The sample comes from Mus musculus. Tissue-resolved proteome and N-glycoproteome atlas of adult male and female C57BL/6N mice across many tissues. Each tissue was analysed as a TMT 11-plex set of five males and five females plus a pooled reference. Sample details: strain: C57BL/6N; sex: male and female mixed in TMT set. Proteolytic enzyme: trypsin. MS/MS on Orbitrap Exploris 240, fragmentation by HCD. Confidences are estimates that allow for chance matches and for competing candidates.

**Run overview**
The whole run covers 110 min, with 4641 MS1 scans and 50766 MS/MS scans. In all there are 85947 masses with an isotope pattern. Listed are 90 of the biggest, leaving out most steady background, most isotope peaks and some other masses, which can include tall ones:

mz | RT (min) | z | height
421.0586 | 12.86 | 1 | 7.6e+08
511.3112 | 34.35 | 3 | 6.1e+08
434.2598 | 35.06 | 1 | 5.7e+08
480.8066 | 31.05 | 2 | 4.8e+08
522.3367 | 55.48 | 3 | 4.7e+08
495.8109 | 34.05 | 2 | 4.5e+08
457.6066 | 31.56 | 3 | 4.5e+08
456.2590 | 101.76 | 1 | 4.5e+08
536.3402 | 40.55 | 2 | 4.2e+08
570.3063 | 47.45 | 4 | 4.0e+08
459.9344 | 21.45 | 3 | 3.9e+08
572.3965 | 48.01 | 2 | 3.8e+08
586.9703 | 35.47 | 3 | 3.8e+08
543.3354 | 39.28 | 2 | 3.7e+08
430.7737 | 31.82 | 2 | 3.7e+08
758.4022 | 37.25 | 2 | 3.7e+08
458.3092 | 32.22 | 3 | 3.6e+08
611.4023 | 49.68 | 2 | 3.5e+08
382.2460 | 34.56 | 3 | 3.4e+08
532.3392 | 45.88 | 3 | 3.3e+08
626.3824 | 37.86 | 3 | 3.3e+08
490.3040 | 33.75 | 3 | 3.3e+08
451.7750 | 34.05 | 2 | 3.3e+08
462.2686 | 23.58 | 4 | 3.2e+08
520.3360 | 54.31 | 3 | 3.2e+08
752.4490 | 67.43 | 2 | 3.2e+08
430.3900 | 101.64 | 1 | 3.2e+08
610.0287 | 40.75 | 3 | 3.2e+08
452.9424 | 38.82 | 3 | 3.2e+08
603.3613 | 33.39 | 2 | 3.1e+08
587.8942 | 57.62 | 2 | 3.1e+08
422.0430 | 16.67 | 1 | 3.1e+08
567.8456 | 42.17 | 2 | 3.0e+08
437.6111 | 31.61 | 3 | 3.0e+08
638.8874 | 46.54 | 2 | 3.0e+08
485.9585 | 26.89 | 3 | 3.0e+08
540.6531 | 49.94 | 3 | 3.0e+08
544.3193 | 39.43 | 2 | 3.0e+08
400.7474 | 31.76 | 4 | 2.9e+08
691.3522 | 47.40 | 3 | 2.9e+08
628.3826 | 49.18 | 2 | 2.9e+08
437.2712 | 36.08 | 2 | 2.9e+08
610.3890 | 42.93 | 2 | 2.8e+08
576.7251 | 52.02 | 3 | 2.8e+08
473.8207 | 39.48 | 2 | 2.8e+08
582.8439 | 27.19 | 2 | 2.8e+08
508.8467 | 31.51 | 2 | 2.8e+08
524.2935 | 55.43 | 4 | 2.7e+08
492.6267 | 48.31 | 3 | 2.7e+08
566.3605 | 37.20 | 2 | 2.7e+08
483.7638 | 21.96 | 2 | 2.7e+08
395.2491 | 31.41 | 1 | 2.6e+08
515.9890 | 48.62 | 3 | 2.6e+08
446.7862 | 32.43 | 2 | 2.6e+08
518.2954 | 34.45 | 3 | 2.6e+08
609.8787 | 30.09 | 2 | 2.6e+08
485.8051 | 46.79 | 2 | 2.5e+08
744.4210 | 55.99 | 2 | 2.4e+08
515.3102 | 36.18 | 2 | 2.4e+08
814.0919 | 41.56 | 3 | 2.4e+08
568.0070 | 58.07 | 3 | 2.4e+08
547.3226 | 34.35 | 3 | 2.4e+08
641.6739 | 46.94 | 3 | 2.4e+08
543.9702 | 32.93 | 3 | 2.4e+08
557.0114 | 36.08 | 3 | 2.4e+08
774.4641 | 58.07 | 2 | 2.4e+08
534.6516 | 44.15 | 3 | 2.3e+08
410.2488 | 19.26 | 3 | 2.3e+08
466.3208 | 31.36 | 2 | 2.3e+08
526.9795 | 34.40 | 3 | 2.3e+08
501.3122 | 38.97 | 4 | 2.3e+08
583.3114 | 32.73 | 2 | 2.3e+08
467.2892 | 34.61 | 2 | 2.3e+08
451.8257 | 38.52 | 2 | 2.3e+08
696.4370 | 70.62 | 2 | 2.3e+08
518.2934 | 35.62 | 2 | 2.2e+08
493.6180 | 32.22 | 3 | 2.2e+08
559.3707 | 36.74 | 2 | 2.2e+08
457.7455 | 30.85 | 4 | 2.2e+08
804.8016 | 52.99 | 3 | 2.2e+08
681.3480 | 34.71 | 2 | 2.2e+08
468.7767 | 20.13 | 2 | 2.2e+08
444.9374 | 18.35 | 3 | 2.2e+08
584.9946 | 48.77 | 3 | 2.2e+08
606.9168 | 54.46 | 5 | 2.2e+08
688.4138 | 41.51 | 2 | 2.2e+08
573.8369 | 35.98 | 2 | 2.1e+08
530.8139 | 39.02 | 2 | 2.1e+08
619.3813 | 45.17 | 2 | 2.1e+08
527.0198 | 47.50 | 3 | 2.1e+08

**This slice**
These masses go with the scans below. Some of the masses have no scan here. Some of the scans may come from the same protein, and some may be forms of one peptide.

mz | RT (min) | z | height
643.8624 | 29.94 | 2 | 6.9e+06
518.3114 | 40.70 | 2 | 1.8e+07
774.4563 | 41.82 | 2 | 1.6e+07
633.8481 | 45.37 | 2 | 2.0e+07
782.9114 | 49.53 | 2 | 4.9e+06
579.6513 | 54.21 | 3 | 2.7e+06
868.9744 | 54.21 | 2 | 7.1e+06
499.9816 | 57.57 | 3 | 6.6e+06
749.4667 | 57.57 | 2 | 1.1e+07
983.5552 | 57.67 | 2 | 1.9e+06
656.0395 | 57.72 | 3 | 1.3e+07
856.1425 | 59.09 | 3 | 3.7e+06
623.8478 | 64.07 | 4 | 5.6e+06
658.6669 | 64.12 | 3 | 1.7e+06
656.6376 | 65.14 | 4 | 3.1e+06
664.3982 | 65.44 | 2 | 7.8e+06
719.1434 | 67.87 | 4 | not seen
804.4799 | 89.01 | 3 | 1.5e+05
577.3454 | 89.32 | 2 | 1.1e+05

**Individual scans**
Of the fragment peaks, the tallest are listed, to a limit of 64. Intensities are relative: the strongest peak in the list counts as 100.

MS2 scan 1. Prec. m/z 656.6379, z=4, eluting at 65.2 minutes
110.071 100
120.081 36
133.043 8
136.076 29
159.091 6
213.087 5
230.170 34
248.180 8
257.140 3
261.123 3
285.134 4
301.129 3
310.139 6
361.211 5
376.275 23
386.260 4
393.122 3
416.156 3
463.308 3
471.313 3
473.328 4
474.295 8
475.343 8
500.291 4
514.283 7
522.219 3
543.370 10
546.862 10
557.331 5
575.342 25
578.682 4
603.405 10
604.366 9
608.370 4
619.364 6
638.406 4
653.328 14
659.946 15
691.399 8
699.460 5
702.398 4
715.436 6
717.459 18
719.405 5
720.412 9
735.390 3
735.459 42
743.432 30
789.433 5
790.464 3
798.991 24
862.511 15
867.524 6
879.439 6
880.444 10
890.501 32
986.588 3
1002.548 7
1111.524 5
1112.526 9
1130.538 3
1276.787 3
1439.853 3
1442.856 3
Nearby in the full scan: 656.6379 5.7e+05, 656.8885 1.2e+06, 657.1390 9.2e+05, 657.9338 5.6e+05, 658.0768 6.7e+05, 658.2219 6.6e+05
Peaks accounted for:
Imm-H: 110.071
Imm-F: 120.081
Imm-Y: 136.076
cleaved tag: 230.170
internal FH-CO: 257.140
internal PY: 261.123
internal FH: 285.134
internal HY: 301.129
b(1): 361.211
y(1): 376.275
internal HYD: 416.156
b(2): 474.295
y(2): 475.343
b(7)++: 514.283
y(5)++: 546.862
b(3)-H2O: 557.331
b(3): 575.342
y(10)+++: 578.682
y(6)++: 603.405
y(3): 638.406
b(9)++: 653.328
y(7)++: 659.946
internal DILK[TMT6plex]: 699.460
a(5): 715.436
y(8)++: 717.459
y(4): 735.459
b(5): 743.432
y(9)++: 798.991
a(6): 862.511
y(10)++: 867.524
b(6): 890.501
Candidates, best first:
- [TMT6plex]-MLTPAFHYDILK[TMT6plex]PYVK[TMT6plex] [0.99]
Protein: Cytochrome P450 4A14 (Cyp4a14, O35728) (or a close relative)

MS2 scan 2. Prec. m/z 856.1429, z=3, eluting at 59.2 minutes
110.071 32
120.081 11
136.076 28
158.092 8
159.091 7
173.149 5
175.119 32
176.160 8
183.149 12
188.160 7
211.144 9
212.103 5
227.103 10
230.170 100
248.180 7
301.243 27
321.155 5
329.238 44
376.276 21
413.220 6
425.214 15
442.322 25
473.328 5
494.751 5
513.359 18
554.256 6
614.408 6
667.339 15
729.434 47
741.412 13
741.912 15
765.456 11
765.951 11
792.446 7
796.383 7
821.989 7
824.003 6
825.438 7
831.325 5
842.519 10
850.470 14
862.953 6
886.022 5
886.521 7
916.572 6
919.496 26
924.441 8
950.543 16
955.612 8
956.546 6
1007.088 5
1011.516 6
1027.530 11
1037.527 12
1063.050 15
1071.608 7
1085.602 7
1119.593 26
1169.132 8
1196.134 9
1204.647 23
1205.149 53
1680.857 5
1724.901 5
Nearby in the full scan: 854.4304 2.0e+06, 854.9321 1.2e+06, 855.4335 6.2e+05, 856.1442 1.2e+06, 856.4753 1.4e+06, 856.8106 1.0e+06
Peaks accounted for:
Imm-Y: 136.076
y(1)-NH3: 158.092
y(1): 175.119
cleaved tag: 230.170
a(1): 301.243
y(2)-NH3: 321.155
b(1): 329.238
y(3): 425.214
b(2): 442.322
b(3): 513.359
y(4): 554.256
b(4): 614.408
y(5): 667.339
b(5): 729.434
y(10)++: 741.412
y(10)++ M+1: 741.912
b(10)++: 765.456
b(10)++ M+1: 765.951
y(6): 796.383
b(11)++: 821.989
b(6): 842.519
precursor-NH3+++: 850.470
y(12)++: 862.953
b(12)++: 886.022
b(12)++ M+1: 886.521
y(13)++: 919.496
y(7): 924.441
b(13)++: 950.543
b(14)++: 1007.088
y(15)++: 1027.530
y(8): 1037.527
y(16)++: 1063.050
b(15)++: 1071.608
b(8): 1085.602
y(17)++: 1119.593
y(12): 1724.901
Candidates, best first:
- [TMT6plex]-VIATDINESK[TMT6plex]LQELESYR [0.99]
Protein: Dehydrogenase/reductase SDR family member 6 (Bdh2, Q8JZV9)

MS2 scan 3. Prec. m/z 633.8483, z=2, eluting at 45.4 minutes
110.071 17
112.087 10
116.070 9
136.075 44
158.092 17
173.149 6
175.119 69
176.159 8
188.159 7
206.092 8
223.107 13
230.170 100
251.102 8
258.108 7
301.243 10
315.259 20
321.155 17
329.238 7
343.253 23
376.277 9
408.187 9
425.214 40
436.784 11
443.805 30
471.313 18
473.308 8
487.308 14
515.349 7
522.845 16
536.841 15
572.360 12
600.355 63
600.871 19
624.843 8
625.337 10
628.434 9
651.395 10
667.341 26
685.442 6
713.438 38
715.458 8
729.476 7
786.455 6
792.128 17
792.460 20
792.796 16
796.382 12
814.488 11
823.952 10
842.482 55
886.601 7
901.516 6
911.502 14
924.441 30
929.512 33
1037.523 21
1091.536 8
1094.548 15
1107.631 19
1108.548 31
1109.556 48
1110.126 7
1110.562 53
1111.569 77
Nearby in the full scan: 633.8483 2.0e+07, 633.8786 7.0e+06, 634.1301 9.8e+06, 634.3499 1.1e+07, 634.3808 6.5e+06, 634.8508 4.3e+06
Against scan 2, the neutral mass is about 1299.72 Da lighter. The peaks in common include scan 2's y(1), y(3), y(5), y(6) and y(7).
Peaks accounted for:
Imm-R-NH3: 112.087
Imm-Y: 136.075
y(1)-NH3: 158.092
y(1): 175.119
internal SY-CO: 223.107
cleaved tag: 230.170
internal SY: 251.102
internal QE: 258.108
a(1): 315.259
y(2)-NH3: 321.155
b(1): 343.253
y(3)-NH3: 408.187
y(3): 425.214
b(2): 471.313
a(3): 572.360
b(3): 600.355
precursor-H2O++: 624.843
precursor-NH3++: 625.337
y(5): 667.341
a(4): 685.442
b(4): 713.438
y(6): 796.382
a(5): 814.488
b(5): 842.482
a(6): 901.516
b(6)-H2O: 911.502
y(7): 924.441
b(6): 929.512
Candidates, best first:
- [TMT6plex]-LQELESYR [0.99]
Protein: Dehydrogenase/reductase SDR family member 6 (Bdh2, Q8JZV9)

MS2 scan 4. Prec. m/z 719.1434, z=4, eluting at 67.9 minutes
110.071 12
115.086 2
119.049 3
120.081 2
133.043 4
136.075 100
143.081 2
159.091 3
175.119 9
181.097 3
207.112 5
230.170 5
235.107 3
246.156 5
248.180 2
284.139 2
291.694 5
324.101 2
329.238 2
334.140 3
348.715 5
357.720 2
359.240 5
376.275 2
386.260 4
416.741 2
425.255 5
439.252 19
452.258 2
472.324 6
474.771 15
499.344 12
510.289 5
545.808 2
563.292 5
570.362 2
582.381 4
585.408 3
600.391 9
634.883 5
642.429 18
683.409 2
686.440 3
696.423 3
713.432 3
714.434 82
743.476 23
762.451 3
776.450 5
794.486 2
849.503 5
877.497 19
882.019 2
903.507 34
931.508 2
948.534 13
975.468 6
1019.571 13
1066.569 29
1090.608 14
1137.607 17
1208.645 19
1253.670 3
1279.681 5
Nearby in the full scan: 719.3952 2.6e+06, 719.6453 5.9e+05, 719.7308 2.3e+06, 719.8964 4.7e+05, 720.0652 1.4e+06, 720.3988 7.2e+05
Peaks accounted for:
Imm-H: 110.071
Imm-F: 120.081
Imm-W: 159.091
y(1): 175.119
cleaved tag: 230.170
y(5): 563.292
b(6)++: 570.362
b(7)++: 634.883
b(8)++: 683.409
b(9)++: 776.450
y(8): 975.468
Candidates, best first:
- [TMT6plex]-LNPLK[TMT6plex]DEPWPLHPWEPGSFR [0.90]
Protein: Large ribosomal subunit protein uL3m (Mrpl3, Q99N95)
Likely co-fragmented peptide: [TMT6plex]-VGLTNYAAAYC[Carbamidomethyl]TGLLLAR, charge 3, m/z 719.40; its peaks: y(2) 246.156, y(3) 359.240, b(2) 386.260, y(4) 472.324, b(3) 499.344, y(5) 585.408, b(4) 600.391, y(6) 642.429, b(5) 714.434, y(7) 743.476, b(6) 877.497, y(8) 903.507, b(7) 948.534, b(8) 1019.571, y(9) 1066.569, b(9) 1090.608, y(10) 1137.607, y(11) 1208.645, b(10) 1253.670, y(12) 1279.681

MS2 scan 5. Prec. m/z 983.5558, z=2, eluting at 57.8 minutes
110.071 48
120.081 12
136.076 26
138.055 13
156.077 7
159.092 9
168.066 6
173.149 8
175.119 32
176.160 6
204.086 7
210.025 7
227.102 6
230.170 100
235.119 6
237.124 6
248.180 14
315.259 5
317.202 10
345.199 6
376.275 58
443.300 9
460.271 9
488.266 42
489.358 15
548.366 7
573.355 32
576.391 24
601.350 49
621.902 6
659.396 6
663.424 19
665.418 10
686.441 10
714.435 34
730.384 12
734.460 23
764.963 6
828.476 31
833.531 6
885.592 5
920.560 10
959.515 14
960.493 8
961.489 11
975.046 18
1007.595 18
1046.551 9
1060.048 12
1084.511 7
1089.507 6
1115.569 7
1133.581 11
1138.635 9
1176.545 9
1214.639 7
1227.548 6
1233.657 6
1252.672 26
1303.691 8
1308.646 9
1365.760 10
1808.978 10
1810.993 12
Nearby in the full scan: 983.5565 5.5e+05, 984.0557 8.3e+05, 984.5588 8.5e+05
Peaks accounted for:
cleaved tag: 230.170
b(1): 317.202
y(1): 376.275
a(3): 460.271
b(3): 488.266
y(2): 489.358
a(4): 573.355
y(3): 576.391
b(4): 601.350
y(4): 663.424
a(5): 686.441
b(5): 714.435
y(5): 734.460
b(6): 828.476
y(6): 833.531
y(7): 920.560
b(7): 959.515
precursor-NH3++: 975.046
y(8): 1007.595
b(8): 1046.551
b(9)-H2O: 1115.569
b(9): 1133.581
y(9): 1138.635
b(10)-H2O: 1214.639
y(10): 1252.672
b(11): 1303.691
y(11): 1365.760
Candidates, best first:
- [TMT6plex]-SGNIINMSSVASSIK[TMT6plex] [0.99]
Protein: Dehydrogenase/reductase SDR family member 6 (Bdh2, Q8JZV9)

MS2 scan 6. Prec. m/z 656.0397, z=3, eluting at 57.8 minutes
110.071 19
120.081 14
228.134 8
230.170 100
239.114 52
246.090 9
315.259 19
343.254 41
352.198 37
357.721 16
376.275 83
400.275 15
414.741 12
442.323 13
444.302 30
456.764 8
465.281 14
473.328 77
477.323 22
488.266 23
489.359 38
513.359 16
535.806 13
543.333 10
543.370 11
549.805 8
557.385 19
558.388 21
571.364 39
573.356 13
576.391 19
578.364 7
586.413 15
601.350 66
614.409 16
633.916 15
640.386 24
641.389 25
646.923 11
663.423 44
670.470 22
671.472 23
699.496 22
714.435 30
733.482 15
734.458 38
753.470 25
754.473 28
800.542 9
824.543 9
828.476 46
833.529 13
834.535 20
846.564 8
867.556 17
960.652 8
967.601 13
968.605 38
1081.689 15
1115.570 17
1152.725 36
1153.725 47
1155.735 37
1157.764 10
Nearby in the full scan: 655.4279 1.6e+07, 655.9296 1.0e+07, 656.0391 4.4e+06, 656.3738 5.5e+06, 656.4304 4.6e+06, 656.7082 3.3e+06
Same neutral mass as scan 5, in a different charge state and at about the same time. The peaks in common include that scan's b(5), b(6), y(1), y(2), y(3), y(4), y(5) and y(6).
Peaks accounted for:
cleaved tag: 230.170
y(1): 376.275
b(3): 488.266
y(2): 489.359
a(4): 573.356
y(3): 576.391
b(4): 601.350
y(4): 663.423
b(5): 714.435
y(5): 734.458
b(6): 828.476
y(6): 833.529
b(9)-H2O: 1115.570
Candidates, best first:
- [TMT6plex]-SGNIINMSSVASSIK[TMT6plex] [0.99]
Protein: Dehydrogenase/reductase SDR family member 6 (Bdh2, Q8JZV9)
Likely co-fragmented peptide: [TMT6plex]-LTILYTK[TMT6plex], charge 2, m/z 655.43; its peaks: b(2) 444.302, y(2) 477.323, b(3) 557.385, y(3) 640.386, b(4) 670.470, y(4) 753.470, y(6) 967.601

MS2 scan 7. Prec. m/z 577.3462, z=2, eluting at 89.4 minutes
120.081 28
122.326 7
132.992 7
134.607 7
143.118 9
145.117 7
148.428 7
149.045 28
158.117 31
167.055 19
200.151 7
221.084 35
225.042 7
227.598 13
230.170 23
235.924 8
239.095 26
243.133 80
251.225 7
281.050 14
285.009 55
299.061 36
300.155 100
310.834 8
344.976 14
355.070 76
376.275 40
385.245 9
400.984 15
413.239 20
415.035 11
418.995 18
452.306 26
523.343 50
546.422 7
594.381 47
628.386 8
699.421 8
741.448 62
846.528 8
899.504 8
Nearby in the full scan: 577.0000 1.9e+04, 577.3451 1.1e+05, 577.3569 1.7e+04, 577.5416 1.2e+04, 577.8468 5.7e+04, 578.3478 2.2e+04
Peaks accounted for: nothing assigned
Candidates, best first: none found

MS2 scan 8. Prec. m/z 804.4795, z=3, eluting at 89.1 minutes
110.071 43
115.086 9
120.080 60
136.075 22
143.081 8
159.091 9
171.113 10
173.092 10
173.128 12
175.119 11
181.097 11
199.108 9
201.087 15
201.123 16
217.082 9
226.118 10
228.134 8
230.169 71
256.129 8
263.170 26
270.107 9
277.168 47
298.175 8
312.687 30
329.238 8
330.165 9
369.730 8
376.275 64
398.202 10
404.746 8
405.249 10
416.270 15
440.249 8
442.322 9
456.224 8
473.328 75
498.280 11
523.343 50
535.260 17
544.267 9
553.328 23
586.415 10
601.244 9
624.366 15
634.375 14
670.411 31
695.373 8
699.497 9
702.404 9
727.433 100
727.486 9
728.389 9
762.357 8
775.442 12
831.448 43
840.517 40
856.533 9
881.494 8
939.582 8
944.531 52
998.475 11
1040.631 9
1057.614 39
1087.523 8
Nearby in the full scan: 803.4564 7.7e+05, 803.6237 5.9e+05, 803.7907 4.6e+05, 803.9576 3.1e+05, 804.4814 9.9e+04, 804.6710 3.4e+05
Peaks accounted for:
cleaved tag: 230.169
internal TDL: 330.165
y(1): 376.275
internal PTLQ: 440.249
b(2): 442.322
y(2): 473.328
y(3): 586.415
y(4): 699.497
b(4): 702.404
b(5): 831.448
b(6): 944.531
b(7): 1057.614
Candidates, best first:
- [TMT6plex]-LVMEELLPTLQTDLLPK[TMT6plex] [0.98]
Protein: Protein Niban 1 (Niban1, Q3UW53)

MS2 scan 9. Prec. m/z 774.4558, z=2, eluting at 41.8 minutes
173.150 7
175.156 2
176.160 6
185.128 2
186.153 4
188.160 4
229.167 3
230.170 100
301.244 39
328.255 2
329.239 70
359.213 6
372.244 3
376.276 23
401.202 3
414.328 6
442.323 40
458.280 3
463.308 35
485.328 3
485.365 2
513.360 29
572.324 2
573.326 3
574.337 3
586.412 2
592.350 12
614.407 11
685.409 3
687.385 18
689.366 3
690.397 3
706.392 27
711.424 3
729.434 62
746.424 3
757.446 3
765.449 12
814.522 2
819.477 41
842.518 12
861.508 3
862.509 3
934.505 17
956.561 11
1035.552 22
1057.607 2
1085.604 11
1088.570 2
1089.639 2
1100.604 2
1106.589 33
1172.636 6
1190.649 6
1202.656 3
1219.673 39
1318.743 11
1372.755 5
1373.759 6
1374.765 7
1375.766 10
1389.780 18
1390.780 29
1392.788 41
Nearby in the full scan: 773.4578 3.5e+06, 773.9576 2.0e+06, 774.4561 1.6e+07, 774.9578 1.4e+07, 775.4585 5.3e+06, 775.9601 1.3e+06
Relative to scan 2, the neutral mass is about 1018.51 Da lighter. The peaks in common include that scan's b(1), b(2), b(3), b(4), b(5), b(6) and b(8). Shifted by that mass: scan 2's y(12) to 706.392 (y(4) here).
Peaks accounted for:
internal IA: 185.128
cleaved tag: 230.170
a(1): 301.244
b(1): 329.239
y(1): 376.276
internal IATD: 401.202
a(2): 414.328
b(2): 442.323
y(2): 463.308
a(3): 485.365
b(3): 513.360
y(3)-H2O: 574.337
a(4): 586.412
y(3): 592.350
b(4): 614.407
y(4)-NH3: 689.366
y(4): 706.392
b(5)-H2O: 711.424
b(5): 729.434
precursor-H2O++: 765.449
a(6): 814.522
y(5): 819.477
b(6): 842.518
y(6): 934.505
b(7): 956.561
y(7): 1035.552
a(8): 1057.607
b(8): 1085.604
y(8)-H2O: 1088.570
y(8): 1106.589
b(9): 1172.636
y(9)-NH3: 1202.656
y(9): 1219.673
Candidates, best first:
- [TMT6plex]-VIATDINESK[TMT6plex] [0.99]
Protein: Dehydrogenase/reductase SDR family member 6 (Bdh2, Q8JZV9)

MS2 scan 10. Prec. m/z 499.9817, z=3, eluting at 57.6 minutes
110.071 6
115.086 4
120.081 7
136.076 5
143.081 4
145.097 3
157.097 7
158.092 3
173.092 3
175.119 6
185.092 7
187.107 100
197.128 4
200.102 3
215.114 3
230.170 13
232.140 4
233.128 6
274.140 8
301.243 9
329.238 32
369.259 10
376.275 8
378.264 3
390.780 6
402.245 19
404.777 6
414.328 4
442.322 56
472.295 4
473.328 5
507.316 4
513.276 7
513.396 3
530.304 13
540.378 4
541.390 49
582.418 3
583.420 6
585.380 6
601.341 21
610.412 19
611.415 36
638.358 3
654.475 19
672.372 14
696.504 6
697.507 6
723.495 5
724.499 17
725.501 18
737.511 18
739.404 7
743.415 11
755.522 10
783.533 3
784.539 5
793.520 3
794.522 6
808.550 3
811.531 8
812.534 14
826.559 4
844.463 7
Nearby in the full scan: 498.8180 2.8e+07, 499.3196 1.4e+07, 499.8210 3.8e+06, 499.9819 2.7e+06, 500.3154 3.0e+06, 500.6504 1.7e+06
Peaks accounted for:
internal AA-CO: 115.086
internal AA: 143.081
internal TA-CO: 145.097
y(1)-NH3: 158.092
internal TA: 173.092
y(1): 175.119
internal AQ: 200.102
y(2)-NH3: 215.114
cleaved tag: 230.170
y(2): 232.140
a(1): 301.243
b(1): 329.238
y(4): 402.245
a(2): 414.328
b(2): 442.322
y(5)-NH3: 513.276
a(3): 513.396
y(5): 530.304
b(3): 541.390
y(6): 601.341
b(4): 654.475
y(7): 672.372
b(5)-H2O: 737.511
y(8): 743.415
b(5): 755.522
b(6)-H2O: 808.550
b(6): 826.559
y(9): 844.463
Candidates, best first:
- [TMT6plex]-VIVLTAAAQGIGR [0.99]
Protein: Dehydrogenase/reductase SDR family member 6 (Bdh2, Q8JZV9)

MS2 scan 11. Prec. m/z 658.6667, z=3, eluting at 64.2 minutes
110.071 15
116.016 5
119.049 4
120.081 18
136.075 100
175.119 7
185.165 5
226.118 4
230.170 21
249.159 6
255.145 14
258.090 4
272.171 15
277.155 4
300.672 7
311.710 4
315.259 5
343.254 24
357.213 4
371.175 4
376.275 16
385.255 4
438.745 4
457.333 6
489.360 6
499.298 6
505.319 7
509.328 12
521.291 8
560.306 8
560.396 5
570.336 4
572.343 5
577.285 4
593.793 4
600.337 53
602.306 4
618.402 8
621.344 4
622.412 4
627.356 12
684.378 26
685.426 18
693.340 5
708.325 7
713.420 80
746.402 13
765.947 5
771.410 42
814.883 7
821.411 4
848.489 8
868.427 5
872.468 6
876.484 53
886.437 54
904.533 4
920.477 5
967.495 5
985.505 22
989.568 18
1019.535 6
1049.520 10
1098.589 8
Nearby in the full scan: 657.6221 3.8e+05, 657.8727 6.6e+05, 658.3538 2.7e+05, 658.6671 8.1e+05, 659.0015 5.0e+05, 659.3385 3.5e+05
Peaks accounted for:
Imm-H: 110.071
cleaved tag: 230.170
b(3): 577.285
b(8)++: 593.793
b(10)++: 693.340
b(4): 708.325
b(12)++: 814.883
b(5): 821.411
b(6): 920.477
b(7): 1049.520
Candidates, best first:
- [TMT6plex]-SMEMLVEHQAQDILT [0.90]
Protein: 26S proteasome non-ATPase regulatory subunit 13 (Psmd13, Q9WVJ2)
Likely co-fragmented peptide: [TMT6plex]-LPC[Carbamidomethyl]IYLVDSGGANLPR, charge 3, m/z 658.69; its peaks: y(1) 175.119, y(2) 272.171, y(3) 385.255, y(4) 499.298, y(5) 570.336, b(3) 600.337, y(6) 627.356, y(7) 684.378, b(4) 713.420, y(8) 771.410, b(5) 876.484, y(9) 886.437, y(10) 985.505, b(6) 989.568, y(11) 1098.589

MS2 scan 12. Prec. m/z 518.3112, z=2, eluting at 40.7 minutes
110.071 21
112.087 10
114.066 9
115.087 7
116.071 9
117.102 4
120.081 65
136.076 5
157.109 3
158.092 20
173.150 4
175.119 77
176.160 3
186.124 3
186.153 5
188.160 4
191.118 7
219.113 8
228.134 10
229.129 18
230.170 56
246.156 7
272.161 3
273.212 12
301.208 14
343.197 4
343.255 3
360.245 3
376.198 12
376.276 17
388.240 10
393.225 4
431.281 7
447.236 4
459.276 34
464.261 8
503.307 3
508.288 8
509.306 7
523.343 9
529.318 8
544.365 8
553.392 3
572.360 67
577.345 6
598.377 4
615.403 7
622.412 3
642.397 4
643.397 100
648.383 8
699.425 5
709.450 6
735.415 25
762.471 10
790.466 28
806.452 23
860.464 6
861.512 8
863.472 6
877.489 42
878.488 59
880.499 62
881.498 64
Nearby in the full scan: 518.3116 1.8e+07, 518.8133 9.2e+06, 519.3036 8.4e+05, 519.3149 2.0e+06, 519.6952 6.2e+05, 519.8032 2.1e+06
Peaks accounted for:
Imm-R-NH3: 112.087
Imm-F: 120.081
y(1)-H2O: 157.109
y(1)-NH3: 158.092
y(1): 175.119
internal AF-CO: 191.118
internal AF: 219.113
y(2)-NH3: 229.129
cleaved tag: 230.170
y(2): 246.156
internal SAL: 272.161
a(1): 273.212
b(1): 301.208
internal SALA: 343.197
a(2): 360.245
y(3)-NH3: 376.198
b(2): 388.240
y(3): 393.225
a(3): 431.281
y(4)-NH3: 447.236
b(3): 459.276
y(4): 464.261
precursor-H2O++: 509.306
a(4): 544.365
b(4): 572.360
y(5): 577.345
a(5): 615.403
b(5): 643.397
y(6): 648.383
y(7): 735.415
a(6): 762.471
b(6): 790.466
Candidates, best first:
- [TMT6plex]-ASALAFAR [0.99]
Protein: Dehydrogenase/reductase SDR family member 6 (Bdh2, Q8JZV9)

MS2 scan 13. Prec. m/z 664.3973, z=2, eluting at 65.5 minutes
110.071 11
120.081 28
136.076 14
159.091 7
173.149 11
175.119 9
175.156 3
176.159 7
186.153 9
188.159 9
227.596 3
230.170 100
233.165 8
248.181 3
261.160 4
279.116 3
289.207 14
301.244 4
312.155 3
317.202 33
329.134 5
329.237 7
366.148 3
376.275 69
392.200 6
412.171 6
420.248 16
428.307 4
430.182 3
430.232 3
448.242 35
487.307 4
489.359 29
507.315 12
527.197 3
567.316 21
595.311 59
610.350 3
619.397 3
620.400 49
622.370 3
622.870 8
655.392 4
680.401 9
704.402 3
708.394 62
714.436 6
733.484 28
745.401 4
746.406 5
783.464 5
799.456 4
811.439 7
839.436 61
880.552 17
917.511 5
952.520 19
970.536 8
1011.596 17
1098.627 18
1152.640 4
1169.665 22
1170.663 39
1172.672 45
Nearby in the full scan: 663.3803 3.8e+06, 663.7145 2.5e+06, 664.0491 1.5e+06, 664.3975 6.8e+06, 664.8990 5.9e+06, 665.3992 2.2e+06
Peaks accounted for:
Imm-F: 120.081
cleaved tag: 230.170
internal FL-CO: 233.165
internal FL: 261.160
internal MF: 279.116
a(1): 289.207
b(1): 317.202
y(1): 376.275
internal MFL: 392.200
a(2): 420.248
b(2)-H2O: 430.232
b(2): 448.242
y(2): 489.359
a(3): 567.316
b(3): 595.311
y(3): 620.400
precursor-H2O++: 655.392
a(4): 680.401
b(4): 708.394
y(4): 733.484
a(5): 811.439
b(5): 839.436
y(5): 880.552
b(6): 952.520
y(6): 1011.596
Candidates, best first:
- [TMT6plex]-SMFLMIK[TMT6plex] [0.99]
Protein: Dehydrogenase/reductase SDR family member 6 (Bdh2, Q8JZV9)

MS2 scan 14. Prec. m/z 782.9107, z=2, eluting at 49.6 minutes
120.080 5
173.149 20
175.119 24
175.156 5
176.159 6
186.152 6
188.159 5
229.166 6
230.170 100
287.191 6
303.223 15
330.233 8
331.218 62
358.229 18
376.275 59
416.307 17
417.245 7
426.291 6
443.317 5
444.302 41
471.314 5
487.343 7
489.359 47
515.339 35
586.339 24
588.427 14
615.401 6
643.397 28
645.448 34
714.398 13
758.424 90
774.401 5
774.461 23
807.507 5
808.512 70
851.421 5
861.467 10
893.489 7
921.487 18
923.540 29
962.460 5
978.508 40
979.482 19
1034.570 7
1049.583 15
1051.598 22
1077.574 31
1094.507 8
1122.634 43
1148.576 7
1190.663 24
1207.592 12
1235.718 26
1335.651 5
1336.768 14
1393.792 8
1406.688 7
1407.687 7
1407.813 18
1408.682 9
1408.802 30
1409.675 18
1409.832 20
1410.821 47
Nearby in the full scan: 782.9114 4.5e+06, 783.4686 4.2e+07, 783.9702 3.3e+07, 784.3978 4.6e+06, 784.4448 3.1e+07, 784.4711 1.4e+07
Peaks accounted for:
Imm-F: 120.080
y(1): 175.119
cleaved tag: 230.170
a(1): 330.233
b(1): 358.229
y(3): 417.245
a(2): 443.317
b(2): 471.314
b(3): 586.339
b(4): 714.398
precursor-NH3++: 774.401
y(7): 851.421
b(5): 861.467
y(8)-NH3: 962.460
y(8): 979.482
y(9): 1094.507
b(8): 1148.576
y(10): 1207.592
Candidates, best first:
- [TMT6plex]-QIDQFASEIER [0.90]
Protein: Dehydrogenase/reductase SDR family member 6 (Bdh2, Q8JZV9)
Likely co-fragmented peptide: [TMT6plex]-TIAQDYGVLK[TMT6plex], charge 2, m/z 783.47; its peaks: y(1) 376.275, b(2) 444.302, y(2) 489.359, b(3) 515.339, y(3) 588.427, b(4) 643.397, y(4) 645.448, b(5) 758.424, y(5) 808.512, b(6) 921.487, y(6) 923.540, b(7) 978.508, y(7) 1051.598, b(8) 1077.574, y(8) 1122.634, b(9) 1190.663, y(9) 1235.718

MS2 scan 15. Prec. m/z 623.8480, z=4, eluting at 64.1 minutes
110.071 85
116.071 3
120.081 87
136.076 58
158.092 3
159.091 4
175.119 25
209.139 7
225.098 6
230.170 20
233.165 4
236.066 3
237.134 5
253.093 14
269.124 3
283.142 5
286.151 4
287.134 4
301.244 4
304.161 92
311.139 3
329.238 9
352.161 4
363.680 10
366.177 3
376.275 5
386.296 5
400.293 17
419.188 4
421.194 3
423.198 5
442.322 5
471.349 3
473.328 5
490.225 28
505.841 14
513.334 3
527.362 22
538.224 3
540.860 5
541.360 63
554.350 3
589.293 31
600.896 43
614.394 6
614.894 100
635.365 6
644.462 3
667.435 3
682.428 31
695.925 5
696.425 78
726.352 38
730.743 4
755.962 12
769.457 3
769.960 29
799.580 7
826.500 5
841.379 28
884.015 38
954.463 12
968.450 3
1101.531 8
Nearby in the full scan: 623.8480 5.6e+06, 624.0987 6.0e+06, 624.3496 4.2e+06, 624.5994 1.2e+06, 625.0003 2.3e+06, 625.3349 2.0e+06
Peaks accounted for:
Imm-H: 110.071
Imm-F: 120.081
Imm-Y: 136.076
y(1)-NH3: 158.092
y(1): 175.119
internal HV-CO: 209.139
internal DH-CO: 225.098
cleaved tag: 230.170
internal HV: 237.134
internal DH: 253.093
internal PGGA: 283.142
y(2)-H2O: 286.151
y(2)-NH3: 287.134
a(1): 301.244
y(2): 304.161
internal FY: 311.139
b(1): 329.238
internal DHV: 352.161
y(6)++: 363.680
internal IDH: 366.177
b(3)++: 400.293
y(3): 419.188
y(7)++: 421.194
internal DHVA: 423.198
b(2): 442.322
internal LK[TMT6plex]: 471.349
y(4): 490.225
b(6)++: 505.841
b(7)++: 541.360
y(5): 589.293
b(8)++: 614.894
b(13)+++: 635.365
b(9)++: 696.425
y(6): 726.352
b(10)++: 769.960
b(3): 799.580
b(11)++: 826.500
y(7): 841.379
b(12)++: 884.015
y(8): 954.463
y(9): 1101.531
Candidates, best first:
- [TMT6plex]-VLK[TMT6plex]PGGAFYFIDHVADER [0.99]
Protein: Thiol methyltransferase 1A3 (Tmt1a3, G3X9G9)

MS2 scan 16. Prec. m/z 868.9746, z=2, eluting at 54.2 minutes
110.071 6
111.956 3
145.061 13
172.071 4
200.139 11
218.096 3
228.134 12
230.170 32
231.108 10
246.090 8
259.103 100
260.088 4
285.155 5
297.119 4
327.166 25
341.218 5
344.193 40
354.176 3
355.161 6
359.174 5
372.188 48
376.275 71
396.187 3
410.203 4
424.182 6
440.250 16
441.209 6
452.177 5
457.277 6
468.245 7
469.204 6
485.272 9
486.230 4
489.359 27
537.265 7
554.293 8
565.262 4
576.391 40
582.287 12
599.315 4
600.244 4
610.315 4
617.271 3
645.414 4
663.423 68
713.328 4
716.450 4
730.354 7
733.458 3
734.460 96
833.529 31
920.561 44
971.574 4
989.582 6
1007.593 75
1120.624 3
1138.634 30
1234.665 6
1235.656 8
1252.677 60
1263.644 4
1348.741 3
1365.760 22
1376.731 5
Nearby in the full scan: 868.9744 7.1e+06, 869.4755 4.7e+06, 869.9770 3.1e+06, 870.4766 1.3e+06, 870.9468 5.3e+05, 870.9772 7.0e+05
Relative to scan 5, this peptide measures about 229.16 Da lighter. Recurring here: scan 5's y(4), y(5), y(6), y(7), y(8), y(9), y(10) and y(11). Shifted by that mass: that scan's b(3) to 259.103, b(4) to 372.188, b(5) to 485.272, b(6) to 599.315, b(7) to 730.354.
Peaks accounted for:
b(2): 145.061
internal GN: 172.071
internal NI-CO: 200.139
internal NM-CO: 218.096
internal NI: 228.134
cleaved tag: 230.170
a(3): 231.108
internal NM: 246.090
b(3): 259.103
internal GNI: 285.155
internal NII: 341.218
a(4): 344.193
b(4)-H2O: 354.176
b(4)-NH3: 355.161
internal INM: 359.174
b(4): 372.188
y(1): 376.275
a(5): 457.277
b(5)-NH3: 468.245
b(5): 485.272
y(2): 489.359
y(3): 576.391
b(6)-NH3: 582.287
b(6): 599.315
y(4)-H2O: 645.414
y(4): 663.423
b(7)-NH3: 713.328
y(5)-H2O: 716.450
b(7): 730.354
y(5): 734.460
y(6): 833.529
y(7): 920.561
y(8)-H2O: 989.582
y(8): 1007.593
y(9)-H2O: 1120.624
y(9): 1138.634
y(10)-H2O: 1234.665
y(10)-NH3: 1235.656
y(10): 1252.677
y(11)-NH3: 1348.741
y(11): 1365.760
Candidates, best first:
- SGNIINMSSVASSIK[TMT6plex] [0.99]
Protein: Dehydrogenase/reductase SDR family member 6 (Bdh2, Q8JZV9)

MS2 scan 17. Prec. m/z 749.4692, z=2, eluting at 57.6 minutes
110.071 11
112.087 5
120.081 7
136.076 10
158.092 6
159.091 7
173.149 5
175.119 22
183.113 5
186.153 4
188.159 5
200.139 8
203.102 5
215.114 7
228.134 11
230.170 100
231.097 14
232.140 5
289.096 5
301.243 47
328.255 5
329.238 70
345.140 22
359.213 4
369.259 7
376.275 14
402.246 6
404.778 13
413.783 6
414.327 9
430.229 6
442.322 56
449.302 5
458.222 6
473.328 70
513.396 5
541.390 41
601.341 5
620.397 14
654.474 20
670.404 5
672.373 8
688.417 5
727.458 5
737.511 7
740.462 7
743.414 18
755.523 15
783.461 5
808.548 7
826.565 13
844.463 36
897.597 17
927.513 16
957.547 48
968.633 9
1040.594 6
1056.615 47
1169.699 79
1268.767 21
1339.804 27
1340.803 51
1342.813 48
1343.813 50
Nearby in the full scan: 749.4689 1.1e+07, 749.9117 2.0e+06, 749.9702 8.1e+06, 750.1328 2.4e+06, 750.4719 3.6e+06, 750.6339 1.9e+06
The same neutral mass as scan 10, at another charge and at about the same time. Recurring here: that scan's b(6), y(1), y(2), y(4), y(6), y(7), y(8) and y(9).
Peaks accounted for:
Imm-R-NH3: 112.087
y(1)-NH3: 158.092
y(1): 175.119
y(2)-NH3: 215.114
internal GIG: 228.134
cleaved tag: 230.170
y(2): 232.140
a(1): 301.243
b(1): 329.238
y(4): 402.246
a(2): 414.327
b(2): 442.322
a(3): 513.396
b(3): 541.390
y(6): 601.341
b(4): 654.474
y(7): 672.373
b(5)-H2O: 737.511
precursor-H2O++: 740.462
y(8): 743.414
b(5): 755.523
b(6)-H2O: 808.548
b(6): 826.565
y(9): 844.463
b(7): 897.597
y(10): 957.547
b(8): 968.633
y(11): 1056.615
y(12): 1169.699
Candidates, best first:
- [TMT6plex]-VIVLTAAAQGIGR [0.99]
Protein: Dehydrogenase/reductase SDR family member 6 (Bdh2, Q8JZV9)

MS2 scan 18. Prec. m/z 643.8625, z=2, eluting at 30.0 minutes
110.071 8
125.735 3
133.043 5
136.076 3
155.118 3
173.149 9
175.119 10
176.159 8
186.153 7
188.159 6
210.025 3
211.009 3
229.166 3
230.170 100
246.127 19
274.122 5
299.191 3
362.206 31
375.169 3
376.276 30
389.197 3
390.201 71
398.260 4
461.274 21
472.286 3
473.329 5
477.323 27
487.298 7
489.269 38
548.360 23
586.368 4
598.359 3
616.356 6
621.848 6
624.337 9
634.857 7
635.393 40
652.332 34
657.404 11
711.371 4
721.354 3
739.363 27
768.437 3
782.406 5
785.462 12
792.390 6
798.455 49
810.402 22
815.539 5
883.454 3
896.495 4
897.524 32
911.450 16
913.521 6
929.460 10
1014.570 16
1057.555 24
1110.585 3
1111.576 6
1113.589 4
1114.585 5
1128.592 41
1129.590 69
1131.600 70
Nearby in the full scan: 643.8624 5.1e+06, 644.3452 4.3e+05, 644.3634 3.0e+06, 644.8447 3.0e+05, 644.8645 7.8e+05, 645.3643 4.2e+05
Peaks accounted for:
Imm-C(cam): 133.043
Imm-Y: 136.076
cleaved tag: 230.170
a(1): 362.206
y(1): 376.276
b(1): 390.201
a(2): 461.274
y(2): 477.323
b(2): 489.269
y(3): 548.360
a(3): 624.337
precursor-H2O++: 634.857
y(4): 635.393
b(3): 652.332
a(4): 711.371
b(4)-H2O: 721.354
b(4): 739.363
a(5): 782.406
b(5)-H2O: 792.390
y(5): 798.455
b(5): 810.402
a(6): 883.454
y(6): 897.524
b(6): 911.450
Candidates, best first:
- [TMT6plex]-C[Carbamidomethyl]VYSATK[TMT6plex] [0.99]
Protein: Dehydrogenase/reductase SDR family member 6 (Bdh2, Q8JZV9)

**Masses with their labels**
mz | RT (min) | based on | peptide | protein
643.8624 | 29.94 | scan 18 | [TMT6plex]-C[Carbamidomethyl]VYSATK[TMT6plex] | Bdh2
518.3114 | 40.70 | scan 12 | [TMT6plex]-ASALAFAR | Bdh2
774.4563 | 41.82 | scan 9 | [TMT6plex]-VIATDINESK[TMT6plex] | Bdh2
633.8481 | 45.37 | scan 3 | [TMT6plex]-LQELESYR | Bdh2
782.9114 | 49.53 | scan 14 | [TMT6plex]-QIDQFASEIER | Bdh2
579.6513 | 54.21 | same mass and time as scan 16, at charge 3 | SGNIINMSSVASSIK[TMT6plex] | Bdh2
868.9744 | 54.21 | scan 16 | SGNIINMSSVASSIK[TMT6plex] | Bdh2
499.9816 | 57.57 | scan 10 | [TMT6plex]-VIVLTAAAQGIGR | Bdh2
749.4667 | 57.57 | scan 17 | [TMT6plex]-VIVLTAAAQGIGR | Bdh2
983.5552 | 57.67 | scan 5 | [TMT6plex]-SGNIINMSSVASSIK[TMT6plex] | Bdh2
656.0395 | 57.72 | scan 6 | [TMT6plex]-SGNIINMSSVASSIK[TMT6plex] | Bdh2
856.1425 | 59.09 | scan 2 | [TMT6plex]-VIATDINESK[TMT6plex]LQELESYR | Bdh2
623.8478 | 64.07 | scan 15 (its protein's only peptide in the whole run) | [TMT6plex]-VLK[TMT6plex]PGGAFYFIDHVADER | Tmt1a3 (rests on one peptide)
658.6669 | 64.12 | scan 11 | [TMT6plex]-SMEMLVEHQAQDILT | Psmd13
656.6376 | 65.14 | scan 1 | [TMT6plex]-MLTPAFHYDILK[TMT6plex]PYVK[TMT6plex] | Cyp4a14 (or a close relative)
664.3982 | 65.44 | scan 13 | [TMT6plex]-SMFLMIK[TMT6plex] | Bdh2
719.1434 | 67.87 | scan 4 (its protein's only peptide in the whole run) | [TMT6plex]-LNPLK[TMT6plex]DEPWPLHPWEPGSFR | Mrpl3 (rests on one peptide)
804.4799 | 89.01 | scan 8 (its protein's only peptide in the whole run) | [TMT6plex]-LVMEELLPTLQTDLLPK[TMT6plex] | Niban1 (rests on one peptide)
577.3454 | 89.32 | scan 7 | not assigned | -

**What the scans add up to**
- Scans 2, 3, 5, 6, 9, 10, 12, 13, 14, 16, 17 and 18: 9 peptides of Dehydrogenase/reductase SDR family member 6 (Bdh2, Q8JZV9). These scans cover residues 8-28, 33-50, 64-74, 108-114, 125-139 and 145-151 of its 245 residues.